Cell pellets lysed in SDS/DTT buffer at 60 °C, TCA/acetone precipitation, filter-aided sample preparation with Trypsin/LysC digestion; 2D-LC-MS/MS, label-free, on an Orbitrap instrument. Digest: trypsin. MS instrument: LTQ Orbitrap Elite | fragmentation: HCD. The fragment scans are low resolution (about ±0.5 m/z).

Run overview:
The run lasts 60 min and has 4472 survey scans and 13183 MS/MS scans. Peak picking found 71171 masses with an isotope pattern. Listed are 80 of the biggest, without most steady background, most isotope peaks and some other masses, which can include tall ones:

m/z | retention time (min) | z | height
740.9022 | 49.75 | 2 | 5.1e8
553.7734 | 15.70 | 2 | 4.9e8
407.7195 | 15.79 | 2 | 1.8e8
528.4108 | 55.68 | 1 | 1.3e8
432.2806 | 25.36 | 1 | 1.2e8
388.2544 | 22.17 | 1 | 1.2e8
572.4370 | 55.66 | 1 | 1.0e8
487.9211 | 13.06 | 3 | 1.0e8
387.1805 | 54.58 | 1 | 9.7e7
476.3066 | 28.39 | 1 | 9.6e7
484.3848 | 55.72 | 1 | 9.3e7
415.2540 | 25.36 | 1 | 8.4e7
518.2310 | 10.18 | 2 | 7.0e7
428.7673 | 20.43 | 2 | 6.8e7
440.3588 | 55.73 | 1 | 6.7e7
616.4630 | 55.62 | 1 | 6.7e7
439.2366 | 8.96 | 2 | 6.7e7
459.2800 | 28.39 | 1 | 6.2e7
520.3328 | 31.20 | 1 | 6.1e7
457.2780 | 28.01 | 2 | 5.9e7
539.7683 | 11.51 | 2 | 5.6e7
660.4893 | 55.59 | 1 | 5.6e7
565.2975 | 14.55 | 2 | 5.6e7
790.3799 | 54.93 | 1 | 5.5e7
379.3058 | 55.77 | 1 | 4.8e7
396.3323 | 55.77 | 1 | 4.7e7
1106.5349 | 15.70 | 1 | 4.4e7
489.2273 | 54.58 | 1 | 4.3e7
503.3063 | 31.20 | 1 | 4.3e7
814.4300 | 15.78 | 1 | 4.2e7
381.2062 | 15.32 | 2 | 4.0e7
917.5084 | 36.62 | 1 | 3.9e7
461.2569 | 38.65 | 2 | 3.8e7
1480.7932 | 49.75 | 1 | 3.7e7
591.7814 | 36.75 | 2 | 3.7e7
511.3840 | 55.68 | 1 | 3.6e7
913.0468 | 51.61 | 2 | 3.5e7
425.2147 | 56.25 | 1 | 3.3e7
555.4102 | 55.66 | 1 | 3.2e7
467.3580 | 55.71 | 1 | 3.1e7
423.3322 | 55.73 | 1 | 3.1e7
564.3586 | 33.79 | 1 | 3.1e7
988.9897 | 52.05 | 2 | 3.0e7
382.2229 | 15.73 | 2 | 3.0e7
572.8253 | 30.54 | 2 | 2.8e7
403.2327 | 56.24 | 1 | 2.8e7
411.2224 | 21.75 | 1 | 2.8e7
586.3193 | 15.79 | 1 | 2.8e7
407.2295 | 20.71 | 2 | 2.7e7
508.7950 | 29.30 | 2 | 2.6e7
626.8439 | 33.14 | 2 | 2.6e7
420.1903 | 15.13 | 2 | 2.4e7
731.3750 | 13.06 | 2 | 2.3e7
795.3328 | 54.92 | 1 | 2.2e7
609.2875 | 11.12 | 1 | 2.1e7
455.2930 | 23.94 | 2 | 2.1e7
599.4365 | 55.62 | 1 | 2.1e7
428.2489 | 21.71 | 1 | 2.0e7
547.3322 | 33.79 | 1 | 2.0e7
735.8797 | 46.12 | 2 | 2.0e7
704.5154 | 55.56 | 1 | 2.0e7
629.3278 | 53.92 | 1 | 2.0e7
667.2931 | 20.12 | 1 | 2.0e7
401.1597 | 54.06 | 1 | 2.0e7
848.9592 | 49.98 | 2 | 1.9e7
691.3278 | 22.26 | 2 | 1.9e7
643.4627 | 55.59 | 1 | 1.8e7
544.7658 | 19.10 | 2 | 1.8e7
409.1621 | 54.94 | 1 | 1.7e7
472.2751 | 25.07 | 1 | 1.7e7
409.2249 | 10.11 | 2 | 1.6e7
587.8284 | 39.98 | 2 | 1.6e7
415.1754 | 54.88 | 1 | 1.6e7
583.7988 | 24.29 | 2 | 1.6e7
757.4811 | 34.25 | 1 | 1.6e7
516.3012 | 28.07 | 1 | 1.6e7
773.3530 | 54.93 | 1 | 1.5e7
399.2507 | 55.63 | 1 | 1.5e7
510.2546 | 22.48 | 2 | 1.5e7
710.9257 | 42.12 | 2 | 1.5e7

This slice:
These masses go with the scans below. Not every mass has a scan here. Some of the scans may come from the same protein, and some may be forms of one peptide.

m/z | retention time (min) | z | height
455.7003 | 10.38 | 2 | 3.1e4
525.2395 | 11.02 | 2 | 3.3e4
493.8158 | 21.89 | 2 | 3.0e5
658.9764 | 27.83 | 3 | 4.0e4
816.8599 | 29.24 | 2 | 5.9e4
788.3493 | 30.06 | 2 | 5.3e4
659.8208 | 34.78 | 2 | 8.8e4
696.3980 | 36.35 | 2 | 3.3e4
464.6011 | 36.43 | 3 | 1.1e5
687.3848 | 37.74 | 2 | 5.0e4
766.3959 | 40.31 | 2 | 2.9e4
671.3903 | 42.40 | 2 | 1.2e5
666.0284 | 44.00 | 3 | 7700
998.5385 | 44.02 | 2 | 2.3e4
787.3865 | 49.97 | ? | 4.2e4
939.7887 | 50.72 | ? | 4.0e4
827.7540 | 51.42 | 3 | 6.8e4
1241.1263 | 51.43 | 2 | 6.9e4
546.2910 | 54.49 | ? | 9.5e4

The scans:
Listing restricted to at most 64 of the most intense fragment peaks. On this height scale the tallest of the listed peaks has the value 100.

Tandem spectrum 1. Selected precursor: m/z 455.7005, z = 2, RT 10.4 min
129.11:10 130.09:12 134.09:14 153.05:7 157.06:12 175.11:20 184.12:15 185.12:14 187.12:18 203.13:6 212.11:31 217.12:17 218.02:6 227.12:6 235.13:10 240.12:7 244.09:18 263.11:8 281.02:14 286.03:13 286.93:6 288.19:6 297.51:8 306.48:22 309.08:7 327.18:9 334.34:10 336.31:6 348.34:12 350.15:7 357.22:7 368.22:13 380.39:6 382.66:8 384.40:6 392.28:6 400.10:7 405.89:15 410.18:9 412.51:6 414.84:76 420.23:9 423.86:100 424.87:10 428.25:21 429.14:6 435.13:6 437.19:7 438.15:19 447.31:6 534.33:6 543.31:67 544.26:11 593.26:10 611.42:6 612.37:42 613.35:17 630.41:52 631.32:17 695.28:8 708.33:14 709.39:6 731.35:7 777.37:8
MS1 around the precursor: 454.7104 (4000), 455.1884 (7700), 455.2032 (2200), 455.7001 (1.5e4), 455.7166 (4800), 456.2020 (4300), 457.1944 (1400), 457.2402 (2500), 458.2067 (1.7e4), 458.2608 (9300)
Best candidate: RGLTDSM[Oxidation]D
How sure: 0.99
From: Phage tail region protein (Ccel_1502, B8I228)
Peaks accounted for: {"b5": 543.31, "b6": 630.41, "b6-18": 612.37, "b4": 428.25, "b6 M+1": 631.32, "y1": 134.09, "y2": 281.02, "y3": 368.22, "b5 M+1": 544.26, "a1": 129.11, "b4-18": 410.18, "b3": 327.18, "b7": 777.37, "y2-18": 263.11, "b3-18": 309.08, "y3-18": 350.15, "b4 M+1": 429.14}

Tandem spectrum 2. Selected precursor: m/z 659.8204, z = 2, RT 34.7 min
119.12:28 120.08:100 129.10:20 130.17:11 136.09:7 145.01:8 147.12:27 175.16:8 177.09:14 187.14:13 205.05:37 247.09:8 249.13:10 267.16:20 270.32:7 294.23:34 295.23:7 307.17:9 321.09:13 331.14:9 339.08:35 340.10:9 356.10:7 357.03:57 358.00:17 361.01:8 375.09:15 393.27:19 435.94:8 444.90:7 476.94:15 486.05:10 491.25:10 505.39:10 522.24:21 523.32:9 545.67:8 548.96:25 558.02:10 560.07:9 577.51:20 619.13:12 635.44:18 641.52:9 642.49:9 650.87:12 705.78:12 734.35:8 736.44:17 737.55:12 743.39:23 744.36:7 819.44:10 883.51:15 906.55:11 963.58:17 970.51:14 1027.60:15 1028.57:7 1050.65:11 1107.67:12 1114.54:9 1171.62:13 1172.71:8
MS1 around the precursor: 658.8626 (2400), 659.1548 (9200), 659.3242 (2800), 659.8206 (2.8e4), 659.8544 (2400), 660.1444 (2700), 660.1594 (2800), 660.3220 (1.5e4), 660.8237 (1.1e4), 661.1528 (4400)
Best candidate: FGSGSM[Oxidation]TLEVFK
How sure: 0.99
From: Radical SAM domain protein (Ccel_2353, B8I5F1)
Peaks accounted for: {"b2": 205.05, "y2": 294.23, "y1": 147.12, "y4": 522.24, "y1-18": 129.10, "y3": 393.27, "y5": 635.44, "y6": 736.44, "y7": 883.51, "y9": 1027.60, "a2": 177.09, "y8": 970.51, "a4": 321.09, "b2-18": 187.14, "y11": 1171.62, "parent-18^2+": 650.87, "y10^2+": 558.02, "y8^2+": 486.05, "y10": 1114.54, "y4 M+1": 523.32, "b4-18": 331.14, "y11 M+1": 1172.71, "y9 M+1": 1028.57}

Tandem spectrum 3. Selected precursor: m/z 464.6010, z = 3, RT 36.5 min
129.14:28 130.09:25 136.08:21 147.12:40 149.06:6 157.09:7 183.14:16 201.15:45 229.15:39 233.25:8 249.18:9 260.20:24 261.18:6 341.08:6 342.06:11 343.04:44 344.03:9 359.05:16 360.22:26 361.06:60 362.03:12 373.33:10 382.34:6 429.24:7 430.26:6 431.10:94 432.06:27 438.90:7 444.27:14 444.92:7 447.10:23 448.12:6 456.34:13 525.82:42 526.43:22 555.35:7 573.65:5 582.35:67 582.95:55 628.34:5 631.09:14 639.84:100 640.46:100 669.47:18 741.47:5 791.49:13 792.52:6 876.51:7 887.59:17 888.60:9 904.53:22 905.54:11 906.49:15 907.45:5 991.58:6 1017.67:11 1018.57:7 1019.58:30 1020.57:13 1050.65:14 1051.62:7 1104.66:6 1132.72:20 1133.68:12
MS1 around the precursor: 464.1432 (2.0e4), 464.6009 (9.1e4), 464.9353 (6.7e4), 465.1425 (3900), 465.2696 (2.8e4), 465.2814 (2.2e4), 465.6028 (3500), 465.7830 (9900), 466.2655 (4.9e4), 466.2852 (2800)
Best candidate: IDLYSDRGVLLK
How sure: 0.99
From: Methyl-coenzyme M reductase subunit beta (mcrB, F4BXY4, Methanothrix soehngenii)
Peaks accounted for: {"y11^2+": 639.84, "y10^2+": 582.35, "a2": 201.15, "y6^2+": 343.04, "y9^2+": 525.82, "y1": 147.12, "b2": 229.15, "b9": 1019.58, "y1-18": 129.14, "y2": 260.20, "Imm-Y": 136.08, "b10": 1132.72, "y8": 887.59, "y11-18^2+": 631.09, "y9": 1050.65, "y8^2+": 444.27, "b9 M+1": 1020.57, "b10 M+1": 1133.68, "y3": 373.33, "y8 M+1": 888.60, "y9 M+1": 1051.62}

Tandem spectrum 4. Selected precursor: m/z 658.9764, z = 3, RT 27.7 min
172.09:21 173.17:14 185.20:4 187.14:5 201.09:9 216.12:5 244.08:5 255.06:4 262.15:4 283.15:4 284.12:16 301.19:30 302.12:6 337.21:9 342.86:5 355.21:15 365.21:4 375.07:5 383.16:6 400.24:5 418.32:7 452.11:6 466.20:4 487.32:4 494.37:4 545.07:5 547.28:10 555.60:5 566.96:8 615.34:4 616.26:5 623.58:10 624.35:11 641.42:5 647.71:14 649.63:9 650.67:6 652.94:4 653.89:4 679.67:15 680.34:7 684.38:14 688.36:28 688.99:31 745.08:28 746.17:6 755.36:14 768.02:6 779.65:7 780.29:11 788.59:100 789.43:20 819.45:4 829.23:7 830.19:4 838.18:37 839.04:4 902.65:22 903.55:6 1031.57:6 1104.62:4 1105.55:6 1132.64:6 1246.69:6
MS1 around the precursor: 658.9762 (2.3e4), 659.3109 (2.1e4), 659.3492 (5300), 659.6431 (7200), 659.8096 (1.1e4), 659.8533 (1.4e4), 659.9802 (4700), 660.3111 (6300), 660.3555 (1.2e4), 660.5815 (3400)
Best candidate: GNEVSIENTEFAHEGVSR
How sure: 0.99
From: Phage tail region protein (Ccel_1502, B8I228)
Peaks accounted for: {"y14^2+": 788.59, "y15^2+": 838.18, "b3": 301.19, "y13^2+": 745.08, "y12^2+": 688.36, "y16^2+": 902.65, "b2": 172.09, "b3-17": 284.12, "y6": 684.38, "y7": 755.36, "y11^2+": 623.58, "y5": 547.28, "y10^2+": 566.96, "y4": 418.32, "y9": 1031.57, "y10": 1132.64, "b4-17": 383.16, "y11": 1246.69, "y6^2+": 342.86, "b5": 487.32, "y2": 262.15, "b3-18": 283.15}

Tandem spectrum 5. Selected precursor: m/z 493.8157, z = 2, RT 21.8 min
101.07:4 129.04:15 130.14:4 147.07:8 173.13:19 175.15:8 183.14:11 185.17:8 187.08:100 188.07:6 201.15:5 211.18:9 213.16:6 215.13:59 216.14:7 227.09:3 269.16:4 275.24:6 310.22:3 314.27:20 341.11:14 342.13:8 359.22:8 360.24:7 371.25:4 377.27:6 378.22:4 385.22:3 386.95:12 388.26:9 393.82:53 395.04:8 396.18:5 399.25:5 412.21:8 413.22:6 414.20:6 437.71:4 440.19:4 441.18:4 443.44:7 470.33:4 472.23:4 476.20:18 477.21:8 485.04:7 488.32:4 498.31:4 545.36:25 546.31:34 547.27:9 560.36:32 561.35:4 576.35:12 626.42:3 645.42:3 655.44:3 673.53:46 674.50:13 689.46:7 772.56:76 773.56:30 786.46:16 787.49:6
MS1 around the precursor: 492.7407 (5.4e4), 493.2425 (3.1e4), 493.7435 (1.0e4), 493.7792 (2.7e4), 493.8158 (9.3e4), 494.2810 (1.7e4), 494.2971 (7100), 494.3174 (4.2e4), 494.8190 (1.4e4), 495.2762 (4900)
Best candidate: TLVLGDLKK
How sure: 0.99
From: Radical SAM domain protein (Ccel_2353, B8I5F1)
Peaks accounted for: {"a2": 187.08, "y7": 772.56, "b2": 215.13, "y6": 673.53, "y5": 560.36, "y7 M+1": 773.56, "b3": 314.27, "y1-18": 129.04, "y6 M+1": 674.50, "y7^2+": 386.95, "y3": 388.26, "y1": 147.07, "y2": 275.24, "y5 M+1": 561.35, "y6-18": 655.44}

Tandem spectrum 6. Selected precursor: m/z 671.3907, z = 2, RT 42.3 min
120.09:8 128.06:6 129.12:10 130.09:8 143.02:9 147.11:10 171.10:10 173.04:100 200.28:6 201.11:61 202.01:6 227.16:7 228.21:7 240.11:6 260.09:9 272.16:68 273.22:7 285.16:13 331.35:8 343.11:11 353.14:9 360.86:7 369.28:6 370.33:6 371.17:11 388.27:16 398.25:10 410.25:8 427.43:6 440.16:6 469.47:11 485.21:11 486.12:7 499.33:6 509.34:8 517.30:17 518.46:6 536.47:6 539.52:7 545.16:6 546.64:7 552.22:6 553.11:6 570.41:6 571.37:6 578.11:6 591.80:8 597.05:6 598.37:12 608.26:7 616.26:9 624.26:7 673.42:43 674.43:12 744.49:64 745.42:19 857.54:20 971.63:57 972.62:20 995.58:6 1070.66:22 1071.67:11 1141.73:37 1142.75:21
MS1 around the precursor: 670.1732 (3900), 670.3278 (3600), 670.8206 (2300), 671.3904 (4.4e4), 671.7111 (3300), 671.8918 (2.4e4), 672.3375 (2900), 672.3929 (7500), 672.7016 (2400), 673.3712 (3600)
Best candidate: TVAVNLAGVEGALK
How sure: 0.99
From: Methyl-coenzyme M reductase subunit beta (mcrB, F4BXY4, Methanothrix soehngenii)
Peaks accounted for: {"a2": 173.04, "b3": 272.16, "y8": 744.49, "b2": 201.11, "y10": 971.63, "y7": 673.42, "y12": 1141.73, "y11": 1070.66, "y12 M+1": 1142.75, "y9": 857.54, "y10 M+1": 972.62, "y8 M+1": 745.42, "y5": 517.30, "y4": 388.27, "y7 M+1": 674.43, "b6": 598.37, "b4": 371.17, "b5": 485.21, "y11 M+1": 1071.67, "y1-18": 129.12, "y1": 147.11, "y2": 260.09, "y6": 616.26, "b4-18": 353.14, "y3": 331.35, "a6": 570.41, "y5-18": 499.33, "y5 M+1": 518.46}

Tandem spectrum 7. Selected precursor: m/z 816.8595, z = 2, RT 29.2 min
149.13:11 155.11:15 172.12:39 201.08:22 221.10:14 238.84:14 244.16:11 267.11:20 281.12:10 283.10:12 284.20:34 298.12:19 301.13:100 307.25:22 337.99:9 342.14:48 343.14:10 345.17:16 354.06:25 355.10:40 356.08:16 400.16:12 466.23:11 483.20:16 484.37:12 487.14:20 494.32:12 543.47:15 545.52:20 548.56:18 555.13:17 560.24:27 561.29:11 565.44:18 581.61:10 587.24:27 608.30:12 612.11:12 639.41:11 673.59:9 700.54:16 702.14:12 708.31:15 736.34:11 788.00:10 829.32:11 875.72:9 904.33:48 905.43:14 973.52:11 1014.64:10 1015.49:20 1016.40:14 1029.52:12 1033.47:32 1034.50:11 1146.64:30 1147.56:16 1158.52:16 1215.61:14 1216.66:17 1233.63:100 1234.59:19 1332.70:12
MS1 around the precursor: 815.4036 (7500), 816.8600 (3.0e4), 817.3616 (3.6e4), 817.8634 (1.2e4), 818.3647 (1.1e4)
Against scan 4, the neutral mass is about 342.20 Da lighter. Shared peaks include scan 4's b2, b3 and b5. Shifted by that mass: that scan's y6 to 342.14 (y3 here), y11 to 904.33 (y8 here).
Best candidate: GNEVSIENTEFAHEG
How sure: 0.99
From: Phage tail region protein (Ccel_1502, B8I228)
Peaks accounted for: {"y11": 1233.63, "b3": 301.13, "y3": 342.14, "y8": 904.33, "b2": 172.12, "b3-17": 284.20, "y9": 1033.47, "y10": 1146.64, "y5": 560.24, "b5": 487.14, "y11 M+1": 1234.59, "y10 M+1": 1147.56, "b2-17": 155.11, "y8 M+1": 905.43, "b3-18": 283.10, "b4": 400.16, "y12": 1332.70, "y9 M+1": 1034.50, "y5 M+1": 561.29}

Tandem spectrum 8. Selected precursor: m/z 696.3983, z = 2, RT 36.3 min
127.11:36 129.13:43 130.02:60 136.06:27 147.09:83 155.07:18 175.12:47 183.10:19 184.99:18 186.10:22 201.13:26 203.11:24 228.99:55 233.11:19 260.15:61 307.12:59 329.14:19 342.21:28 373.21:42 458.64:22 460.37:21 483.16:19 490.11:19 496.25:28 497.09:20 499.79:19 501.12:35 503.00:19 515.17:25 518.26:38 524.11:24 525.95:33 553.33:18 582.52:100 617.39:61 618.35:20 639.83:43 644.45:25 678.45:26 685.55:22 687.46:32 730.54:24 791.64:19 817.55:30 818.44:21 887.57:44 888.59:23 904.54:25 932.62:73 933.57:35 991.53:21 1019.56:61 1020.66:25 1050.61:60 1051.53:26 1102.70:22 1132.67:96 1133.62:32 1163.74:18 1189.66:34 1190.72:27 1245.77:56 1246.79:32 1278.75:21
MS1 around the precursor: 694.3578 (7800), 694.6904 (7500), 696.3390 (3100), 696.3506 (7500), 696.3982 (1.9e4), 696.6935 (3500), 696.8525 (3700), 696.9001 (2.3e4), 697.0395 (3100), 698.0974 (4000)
The same neutral mass as scan 3, at another charge and at about the same time. Recurring here: scan 3's y1, y2, y3, y8, y9, y9^2+, y10^2+ and y11^2+.
Best candidate: IDLYSDRGVLLK
How sure: 0.99
From: Methyl-coenzyme M reductase subunit beta (mcrB, F4BXY4, Methanothrix soehngenii)
Peaks accounted for: {"y10^2+": 582.52, "b10": 1132.67, "y1": 147.09, "y2": 260.15, "b9": 1019.56, "y9": 1050.61, "b11": 1245.77, "b2": 228.99, "y8": 887.57, "y1-18": 129.13, "y11^2+": 639.83, "y3": 373.21, "y9^2+": 525.95, "b10 M+1": 1133.62, "parent-18^2+": 687.46, "b11 M+1": 1246.79, "b3": 342.21, "Imm-Y": 136.06, "y9 M+1": 1051.53, "a2": 201.13, "b9 M+1": 1020.66, "y8 M+1": 888.59, "y6": 685.55, "a9": 991.53, "y11": 1278.75, "y10": 1163.74}

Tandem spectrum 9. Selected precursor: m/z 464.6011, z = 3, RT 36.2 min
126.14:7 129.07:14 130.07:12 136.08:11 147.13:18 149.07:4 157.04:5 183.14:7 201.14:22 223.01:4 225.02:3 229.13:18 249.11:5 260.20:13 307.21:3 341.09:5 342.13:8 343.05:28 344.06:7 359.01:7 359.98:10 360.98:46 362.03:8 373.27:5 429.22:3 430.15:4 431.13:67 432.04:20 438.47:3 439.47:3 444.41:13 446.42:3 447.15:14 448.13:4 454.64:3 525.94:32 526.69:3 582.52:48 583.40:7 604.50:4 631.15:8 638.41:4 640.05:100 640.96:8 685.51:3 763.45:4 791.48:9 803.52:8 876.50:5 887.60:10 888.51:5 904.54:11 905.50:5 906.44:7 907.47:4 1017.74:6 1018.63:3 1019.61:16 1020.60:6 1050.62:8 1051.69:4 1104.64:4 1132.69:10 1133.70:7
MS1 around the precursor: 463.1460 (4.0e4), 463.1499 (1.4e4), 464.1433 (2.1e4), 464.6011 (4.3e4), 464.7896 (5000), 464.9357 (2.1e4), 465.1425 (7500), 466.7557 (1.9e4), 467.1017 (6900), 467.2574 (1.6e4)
The same precursor as scan 3 and at about the same time. Shared peaks include that scan's y3, y6^2+, y8, y8^2+, y9, y9^2+, y10^2+ and y11^2+.
Best candidate: IDLYSDRGVLLK
How sure: 0.99
From: Methyl-coenzyme M reductase subunit beta (mcrB, F4BXY4, Methanothrix soehngenii)
Peaks accounted for: {"y11^2+": 640.05, "y10^2+": 582.52, "y9^2+": 525.94, "y6^2+": 343.05, "a2": 201.14, "b2": 229.13, "y1": 147.13, "b9": 1019.61, "y1-18": 129.07, "y8^2+": 444.41, "y2": 260.20, "Imm-Y": 136.08, "y8": 887.60, "b10": 1132.69, "y9": 1050.62, "b3": 342.13, "b10 M+1": 1133.70, "b9 M+1": 1020.60, "y8 M+1": 888.51, "y3": 373.27, "y9 M+1": 1051.69, "y6": 685.51}

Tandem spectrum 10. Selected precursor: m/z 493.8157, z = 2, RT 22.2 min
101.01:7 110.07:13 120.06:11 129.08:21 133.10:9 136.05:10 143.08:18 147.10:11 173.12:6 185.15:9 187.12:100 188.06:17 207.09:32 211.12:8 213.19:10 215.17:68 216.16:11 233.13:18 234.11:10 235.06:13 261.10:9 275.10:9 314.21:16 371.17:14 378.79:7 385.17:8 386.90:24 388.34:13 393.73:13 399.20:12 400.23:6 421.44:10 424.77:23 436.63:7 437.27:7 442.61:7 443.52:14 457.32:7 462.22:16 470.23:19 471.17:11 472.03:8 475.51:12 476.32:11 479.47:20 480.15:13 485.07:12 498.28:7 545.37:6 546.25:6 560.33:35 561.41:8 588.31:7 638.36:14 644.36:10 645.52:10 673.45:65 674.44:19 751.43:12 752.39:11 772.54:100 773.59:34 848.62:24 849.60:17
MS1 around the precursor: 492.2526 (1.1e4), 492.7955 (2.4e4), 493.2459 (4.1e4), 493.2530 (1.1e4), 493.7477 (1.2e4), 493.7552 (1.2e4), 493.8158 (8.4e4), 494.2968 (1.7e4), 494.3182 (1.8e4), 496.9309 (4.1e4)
The same precursor as scan 5 and at about the same time. Recurring here: scan 5's b3, y1, y2, y3, y5, y6, y7 and y7^2+.
Best candidate: TLVLGDLKK
How sure: 0.99
From: Radical SAM domain protein (Ccel_2353, B8I5F1)
Peaks accounted for: {"a2": 187.12, "y7": 772.54, "b2": 215.17, "y6": 673.45, "y5": 560.33, "y7 M+1": 773.59, "y7^2+": 386.90, "y1-18": 129.08, "y6 M+1": 674.44, "b3": 314.21, "y8^2+": 443.52, "y3": 388.34, "parent-18^2+": 485.07, "y1": 147.10, "y2": 275.10, "y5 M+1": 561.41}

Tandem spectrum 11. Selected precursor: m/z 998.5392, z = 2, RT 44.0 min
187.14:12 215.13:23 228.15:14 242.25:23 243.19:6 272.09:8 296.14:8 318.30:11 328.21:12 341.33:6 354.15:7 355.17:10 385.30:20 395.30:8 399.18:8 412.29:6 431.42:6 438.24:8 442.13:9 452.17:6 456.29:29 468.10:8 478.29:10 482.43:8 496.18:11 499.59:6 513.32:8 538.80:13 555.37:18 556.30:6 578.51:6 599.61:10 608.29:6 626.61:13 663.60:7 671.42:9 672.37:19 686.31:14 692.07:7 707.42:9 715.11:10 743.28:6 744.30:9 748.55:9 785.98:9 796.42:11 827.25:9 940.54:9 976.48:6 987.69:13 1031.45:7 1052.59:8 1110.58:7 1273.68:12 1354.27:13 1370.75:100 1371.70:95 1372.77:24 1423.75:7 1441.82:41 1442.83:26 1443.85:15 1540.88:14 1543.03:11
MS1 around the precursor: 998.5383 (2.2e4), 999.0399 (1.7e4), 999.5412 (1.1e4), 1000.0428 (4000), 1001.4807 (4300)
Best candidate: TLLQVAPGDDTNVQILGGGK
How sure: 0.90
From: Methyl-coenzyme M reductase subunit beta (mcrB, F4BXY4, Methanothrix soehngenii)
Peaks accounted for: {"y14": 1370.75, "y14 M+1": 1371.70, "y15": 1441.82, "b4": 456.29, "y15 M+1": 1442.83, "b2": 215.13, "y7": 672.37, "b5": 555.37, "y16": 1540.88, "b6": 626.61, "a2 or y2-17": 187.14, "y13": 1273.68, "b3": 328.21, "y4": 318.30, "b4-18": 438.24, "y15-18": 1423.75, "b5 M+1": 556.30, "b6-18": 608.29, "y5": 431.42}

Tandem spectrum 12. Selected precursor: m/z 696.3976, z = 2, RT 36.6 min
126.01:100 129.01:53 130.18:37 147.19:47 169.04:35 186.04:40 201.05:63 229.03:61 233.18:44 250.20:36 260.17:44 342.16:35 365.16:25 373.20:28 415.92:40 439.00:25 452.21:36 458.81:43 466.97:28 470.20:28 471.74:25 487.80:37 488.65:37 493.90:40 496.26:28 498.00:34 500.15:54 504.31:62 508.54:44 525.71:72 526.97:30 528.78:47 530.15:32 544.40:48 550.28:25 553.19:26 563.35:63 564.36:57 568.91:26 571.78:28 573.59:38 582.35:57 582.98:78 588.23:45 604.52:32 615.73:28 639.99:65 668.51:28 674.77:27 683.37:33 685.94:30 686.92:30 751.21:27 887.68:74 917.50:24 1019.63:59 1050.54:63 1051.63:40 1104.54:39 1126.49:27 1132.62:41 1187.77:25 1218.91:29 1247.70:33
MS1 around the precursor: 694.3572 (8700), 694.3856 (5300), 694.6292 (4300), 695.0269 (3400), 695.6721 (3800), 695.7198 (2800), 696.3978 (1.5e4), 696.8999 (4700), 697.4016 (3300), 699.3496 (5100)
Same neutral mass as scan 3, in a different charge state and at about the same time. Shared peaks include scan 3's b10, y1, y2, y3, y8, y9, y10^2+ and y11^2+.
Best candidate: IDLYSDRGVLLK
How sure: 0.99
From: Methyl-coenzyme M reductase subunit beta (mcrB, F4BXY4, Methanothrix soehngenii)
Peaks accounted for: {"y8": 887.68, "y11^2+": 639.99, "y9": 1050.54, "a2": 201.05, "b2": 229.03, "b9": 1019.63, "y10^2+": 582.35, "y1": 147.19, "y2": 260.17, "b10": 1132.62, "y9 M+1": 1051.63, "b3": 342.16, "y3": 373.20, "y6-17": 668.51}

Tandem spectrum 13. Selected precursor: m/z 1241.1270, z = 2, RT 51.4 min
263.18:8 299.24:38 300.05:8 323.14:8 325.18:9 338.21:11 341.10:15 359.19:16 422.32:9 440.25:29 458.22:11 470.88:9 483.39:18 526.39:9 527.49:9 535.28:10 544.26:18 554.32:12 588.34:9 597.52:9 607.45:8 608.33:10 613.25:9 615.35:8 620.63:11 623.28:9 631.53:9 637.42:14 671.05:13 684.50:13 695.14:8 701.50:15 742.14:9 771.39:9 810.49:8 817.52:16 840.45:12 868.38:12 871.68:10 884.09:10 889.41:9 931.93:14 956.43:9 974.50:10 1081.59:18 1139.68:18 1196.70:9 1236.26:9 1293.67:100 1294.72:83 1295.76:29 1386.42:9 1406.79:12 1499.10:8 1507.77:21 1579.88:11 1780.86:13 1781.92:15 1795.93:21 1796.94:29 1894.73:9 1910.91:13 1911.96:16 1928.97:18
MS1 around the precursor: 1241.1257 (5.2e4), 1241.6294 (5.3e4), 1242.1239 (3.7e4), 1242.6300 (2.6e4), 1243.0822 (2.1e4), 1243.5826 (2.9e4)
Best candidate: GIQIAAFSDATIPDITTEAVEYR
How sure: 0.99
From: Phage tail region protein (Ccel_1502, B8I228)
Peaks accounted for: {"y11": 1293.67, "y11 M+1": 1294.72, "b3": 299.24, "y13": 1507.77, "b5": 483.39, "y9": 1081.59, "y17-17 M+1": 1911.96, "b7": 701.50, "y16 M+1": 1781.92, "y5": 637.42, "y16": 1780.86, "y17-17": 1910.91, "b7-17": 684.50, "b6": 554.32, "y12": 1406.79, "y2": 338.21, "b10": 974.50, "b8-17": 771.39, "a6": 526.39, "y10": 1196.70}

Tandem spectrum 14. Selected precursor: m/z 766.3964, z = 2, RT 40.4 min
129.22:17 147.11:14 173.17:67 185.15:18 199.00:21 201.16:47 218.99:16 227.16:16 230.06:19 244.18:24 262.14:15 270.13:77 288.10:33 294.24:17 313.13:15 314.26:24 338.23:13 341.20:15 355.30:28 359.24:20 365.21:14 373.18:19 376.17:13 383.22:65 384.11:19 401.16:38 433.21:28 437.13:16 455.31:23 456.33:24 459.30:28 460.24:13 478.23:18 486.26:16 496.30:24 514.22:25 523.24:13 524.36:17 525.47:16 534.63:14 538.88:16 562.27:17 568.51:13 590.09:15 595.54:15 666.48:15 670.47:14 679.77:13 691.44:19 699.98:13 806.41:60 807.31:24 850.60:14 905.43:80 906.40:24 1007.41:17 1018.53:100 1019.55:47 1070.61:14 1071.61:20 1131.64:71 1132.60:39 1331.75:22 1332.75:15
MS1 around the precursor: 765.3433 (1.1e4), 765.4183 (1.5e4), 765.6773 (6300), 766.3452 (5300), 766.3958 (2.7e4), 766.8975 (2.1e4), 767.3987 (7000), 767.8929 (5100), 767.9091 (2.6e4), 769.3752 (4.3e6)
Best candidate: SLSIILVDEEGNDK
How sure: 0.99
From: Phage tail region protein (Ccel_1502, B8I228)
Peaks accounted for: {"y9": 1018.53, "y8": 905.43, "b3-18": 270.13, "y10": 1131.64, "a2": 173.17, "b4-18": 383.22, "y7": 806.41, "b2": 201.16, "y9 M+1": 1019.55, "y10 M+1": 1132.60, "b4": 401.16, "b3": 288.10, "y4": 433.21, "b5": 514.22, "b5-18": 496.30, "y7 M+1": 807.31, "y8 M+1": 906.40, "y2-18": 244.18, "y12": 1331.75, "y3-17": 359.24, "a10": 1071.61, "b4-18 M+1": 384.11, "y6": 691.44, "y1-18": 129.22, "y5": 562.27, "y12^2+": 666.48, "y2": 262.14, "y12 M+1": 1332.75, "y1": 147.11, "y3": 376.17}

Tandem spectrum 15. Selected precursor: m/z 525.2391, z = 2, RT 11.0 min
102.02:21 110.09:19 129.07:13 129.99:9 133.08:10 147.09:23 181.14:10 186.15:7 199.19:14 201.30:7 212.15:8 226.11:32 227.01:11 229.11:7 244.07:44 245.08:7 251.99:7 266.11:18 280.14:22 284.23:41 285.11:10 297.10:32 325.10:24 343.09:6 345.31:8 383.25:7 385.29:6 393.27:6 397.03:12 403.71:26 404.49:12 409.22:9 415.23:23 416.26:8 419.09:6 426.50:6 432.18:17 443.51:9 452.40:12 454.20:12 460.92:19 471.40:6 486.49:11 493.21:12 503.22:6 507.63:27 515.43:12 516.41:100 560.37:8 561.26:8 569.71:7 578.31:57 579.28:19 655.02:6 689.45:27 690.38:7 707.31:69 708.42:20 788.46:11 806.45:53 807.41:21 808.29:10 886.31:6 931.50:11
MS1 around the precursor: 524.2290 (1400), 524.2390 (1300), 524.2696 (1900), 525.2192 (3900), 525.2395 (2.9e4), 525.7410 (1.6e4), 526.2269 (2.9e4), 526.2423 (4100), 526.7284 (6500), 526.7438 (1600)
Best candidate: ENVEYMHK
How sure: 0.99
From: Radical SAM domain protein (Ccel_2353, B8I5F1)
Peaks accounted for: {"parent-18^2+": 516.41, "y5": 707.31, "y4": 578.31, "y6": 806.45, "b2": 244.07, "y2": 284.23, "b2-18": 226.11, "y6^2+": 403.71, "b3-18": 325.10, "y1": 147.09, "y3": 415.23, "y6 M+1": 807.41, "a1": 102.02, "y5 M+1": 708.42, "y4 M+1": 579.28, "Imm-H": 110.09, "y7^2+": 460.92, "y2-18": 266.11, "y1-18": 129.07, "b4-18": 454.20, "y3 M+1": 416.26, "b7-17": 886.31, "b3": 343.09}

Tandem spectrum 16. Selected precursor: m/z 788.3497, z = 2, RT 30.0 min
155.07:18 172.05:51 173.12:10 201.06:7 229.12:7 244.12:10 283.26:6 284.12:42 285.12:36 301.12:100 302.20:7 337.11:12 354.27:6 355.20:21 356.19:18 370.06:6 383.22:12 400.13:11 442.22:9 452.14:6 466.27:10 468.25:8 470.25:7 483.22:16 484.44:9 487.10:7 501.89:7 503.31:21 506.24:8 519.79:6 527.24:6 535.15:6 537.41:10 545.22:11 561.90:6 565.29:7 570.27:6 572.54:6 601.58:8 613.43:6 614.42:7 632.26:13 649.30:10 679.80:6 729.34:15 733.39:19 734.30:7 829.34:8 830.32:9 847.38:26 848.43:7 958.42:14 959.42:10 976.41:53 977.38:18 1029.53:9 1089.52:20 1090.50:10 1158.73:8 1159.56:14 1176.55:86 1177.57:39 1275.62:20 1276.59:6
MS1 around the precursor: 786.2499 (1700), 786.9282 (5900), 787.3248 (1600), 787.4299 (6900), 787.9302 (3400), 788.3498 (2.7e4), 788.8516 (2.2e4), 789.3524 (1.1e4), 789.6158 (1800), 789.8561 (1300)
Relative to scan 7, this peptide measures about 57.02 Da lighter. The peaks in common include that scan's b2, b3, b4 and b5. Shifted by that mass: scan 7's y5 to 503.31 (y4 here), y8 to 847.38 (y7 here), y9 to 976.41 (y8 here), y10 to 1089.52 (y9 here), y11 to 1176.55 (y10 here).
Best candidate: GNEVSIENTEFAHE
How sure: 0.99
From: Phage tail region protein (Ccel_1502, B8I228)
Peaks accounted for: {"b3": 301.12, "y10": 1176.55, "y8": 976.41, "b2": 172.05, "b3-17": 284.12, "y10 M+1": 1177.57, "y7": 847.38, "y4": 503.31, "y11": 1275.62, "y9": 1089.52, "y6": 733.39, "y3": 356.19, "b2-17": 155.07, "y8 M+1": 977.38, "b7": 729.34, "y8-18": 958.42, "y10-17": 1159.56, "y5": 632.26, "b4-17": 383.22, "y9^2+": 545.22, "b4": 400.13, "y9 M+1": 1090.50, "y7-17": 830.32, "y7-18": 829.34, "b5-17": 470.25, "y6 M+1": 734.30, "y7 M+1": 848.43, "y5-18": 614.42, "b5": 487.10, "y11 M+1": 1276.59, "b3-18": 283.26}

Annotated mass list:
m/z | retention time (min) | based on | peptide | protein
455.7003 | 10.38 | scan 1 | RGLTDSM[Oxidation]D | Phage tail region protein (B8I228)
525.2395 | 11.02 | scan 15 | ENVEYMHK | Radical SAM domain protein (B8I5F1)
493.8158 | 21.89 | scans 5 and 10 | TLVLGDLKK | Radical SAM domain protein (B8I5F1)
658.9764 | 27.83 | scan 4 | GNEVSIENTEFAHEGVSR | Phage tail region protein (B8I228)
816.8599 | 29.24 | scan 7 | GNEVSIENTEFAHEG | Phage tail region protein (B8I228)
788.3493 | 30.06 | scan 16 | GNEVSIENTEFAHE | Phage tail region protein (B8I228)
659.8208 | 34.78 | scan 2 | FGSGSM[Oxidation]TLEVFK | Radical SAM domain protein (B8I5F1)
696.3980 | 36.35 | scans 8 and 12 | IDLYSDRGVLLK | mcrB
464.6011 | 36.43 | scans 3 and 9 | IDLYSDRGVLLK | mcrB
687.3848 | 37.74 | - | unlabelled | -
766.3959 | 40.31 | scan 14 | SLSIILVDEEGNDK | Phage tail region protein (B8I228)
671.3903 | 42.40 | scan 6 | TVAVNLAGVEGALK | mcrB
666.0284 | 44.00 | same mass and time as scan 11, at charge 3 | TLLQVAPGDDTNVQILGGGK | mcrB
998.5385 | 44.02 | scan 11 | TLLQVAPGDDTNVQILGGGK | mcrB
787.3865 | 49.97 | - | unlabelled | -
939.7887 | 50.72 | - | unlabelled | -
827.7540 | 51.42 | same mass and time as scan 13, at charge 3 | GIQIAAFSDATIPDITTEAVEYR | Phage tail region protein (B8I228)
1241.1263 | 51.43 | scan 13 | GIQIAAFSDATIPDITTEAVEYR | Phage tail region protein (B8I228)
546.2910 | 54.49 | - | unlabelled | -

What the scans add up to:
- Scans 1, 4, 7, 13, 14 and 16: 6 peptides of Phage tail region protein (Ccel_1502, B8I228). These scans cover residues 21-43, 67-74, 93-106 and 128-145 of its 147 residues.
- Scans 2, 5, 10 and 15: 3 peptides of Radical SAM domain protein (Ccel_2353, B8I5F1). These scans cover residues 50-61, 153-160 and 255-263 of its 327 residues.
- Scans 3, 6, 8, 9, 11 and 12: 3 peptides of Methyl-coenzyme M reductase subunit beta (mcrB, F4BXY4, Methanothrix soehngenii). These scans cover residues 5-16, 42-55 and 88-107 of its 434 residues.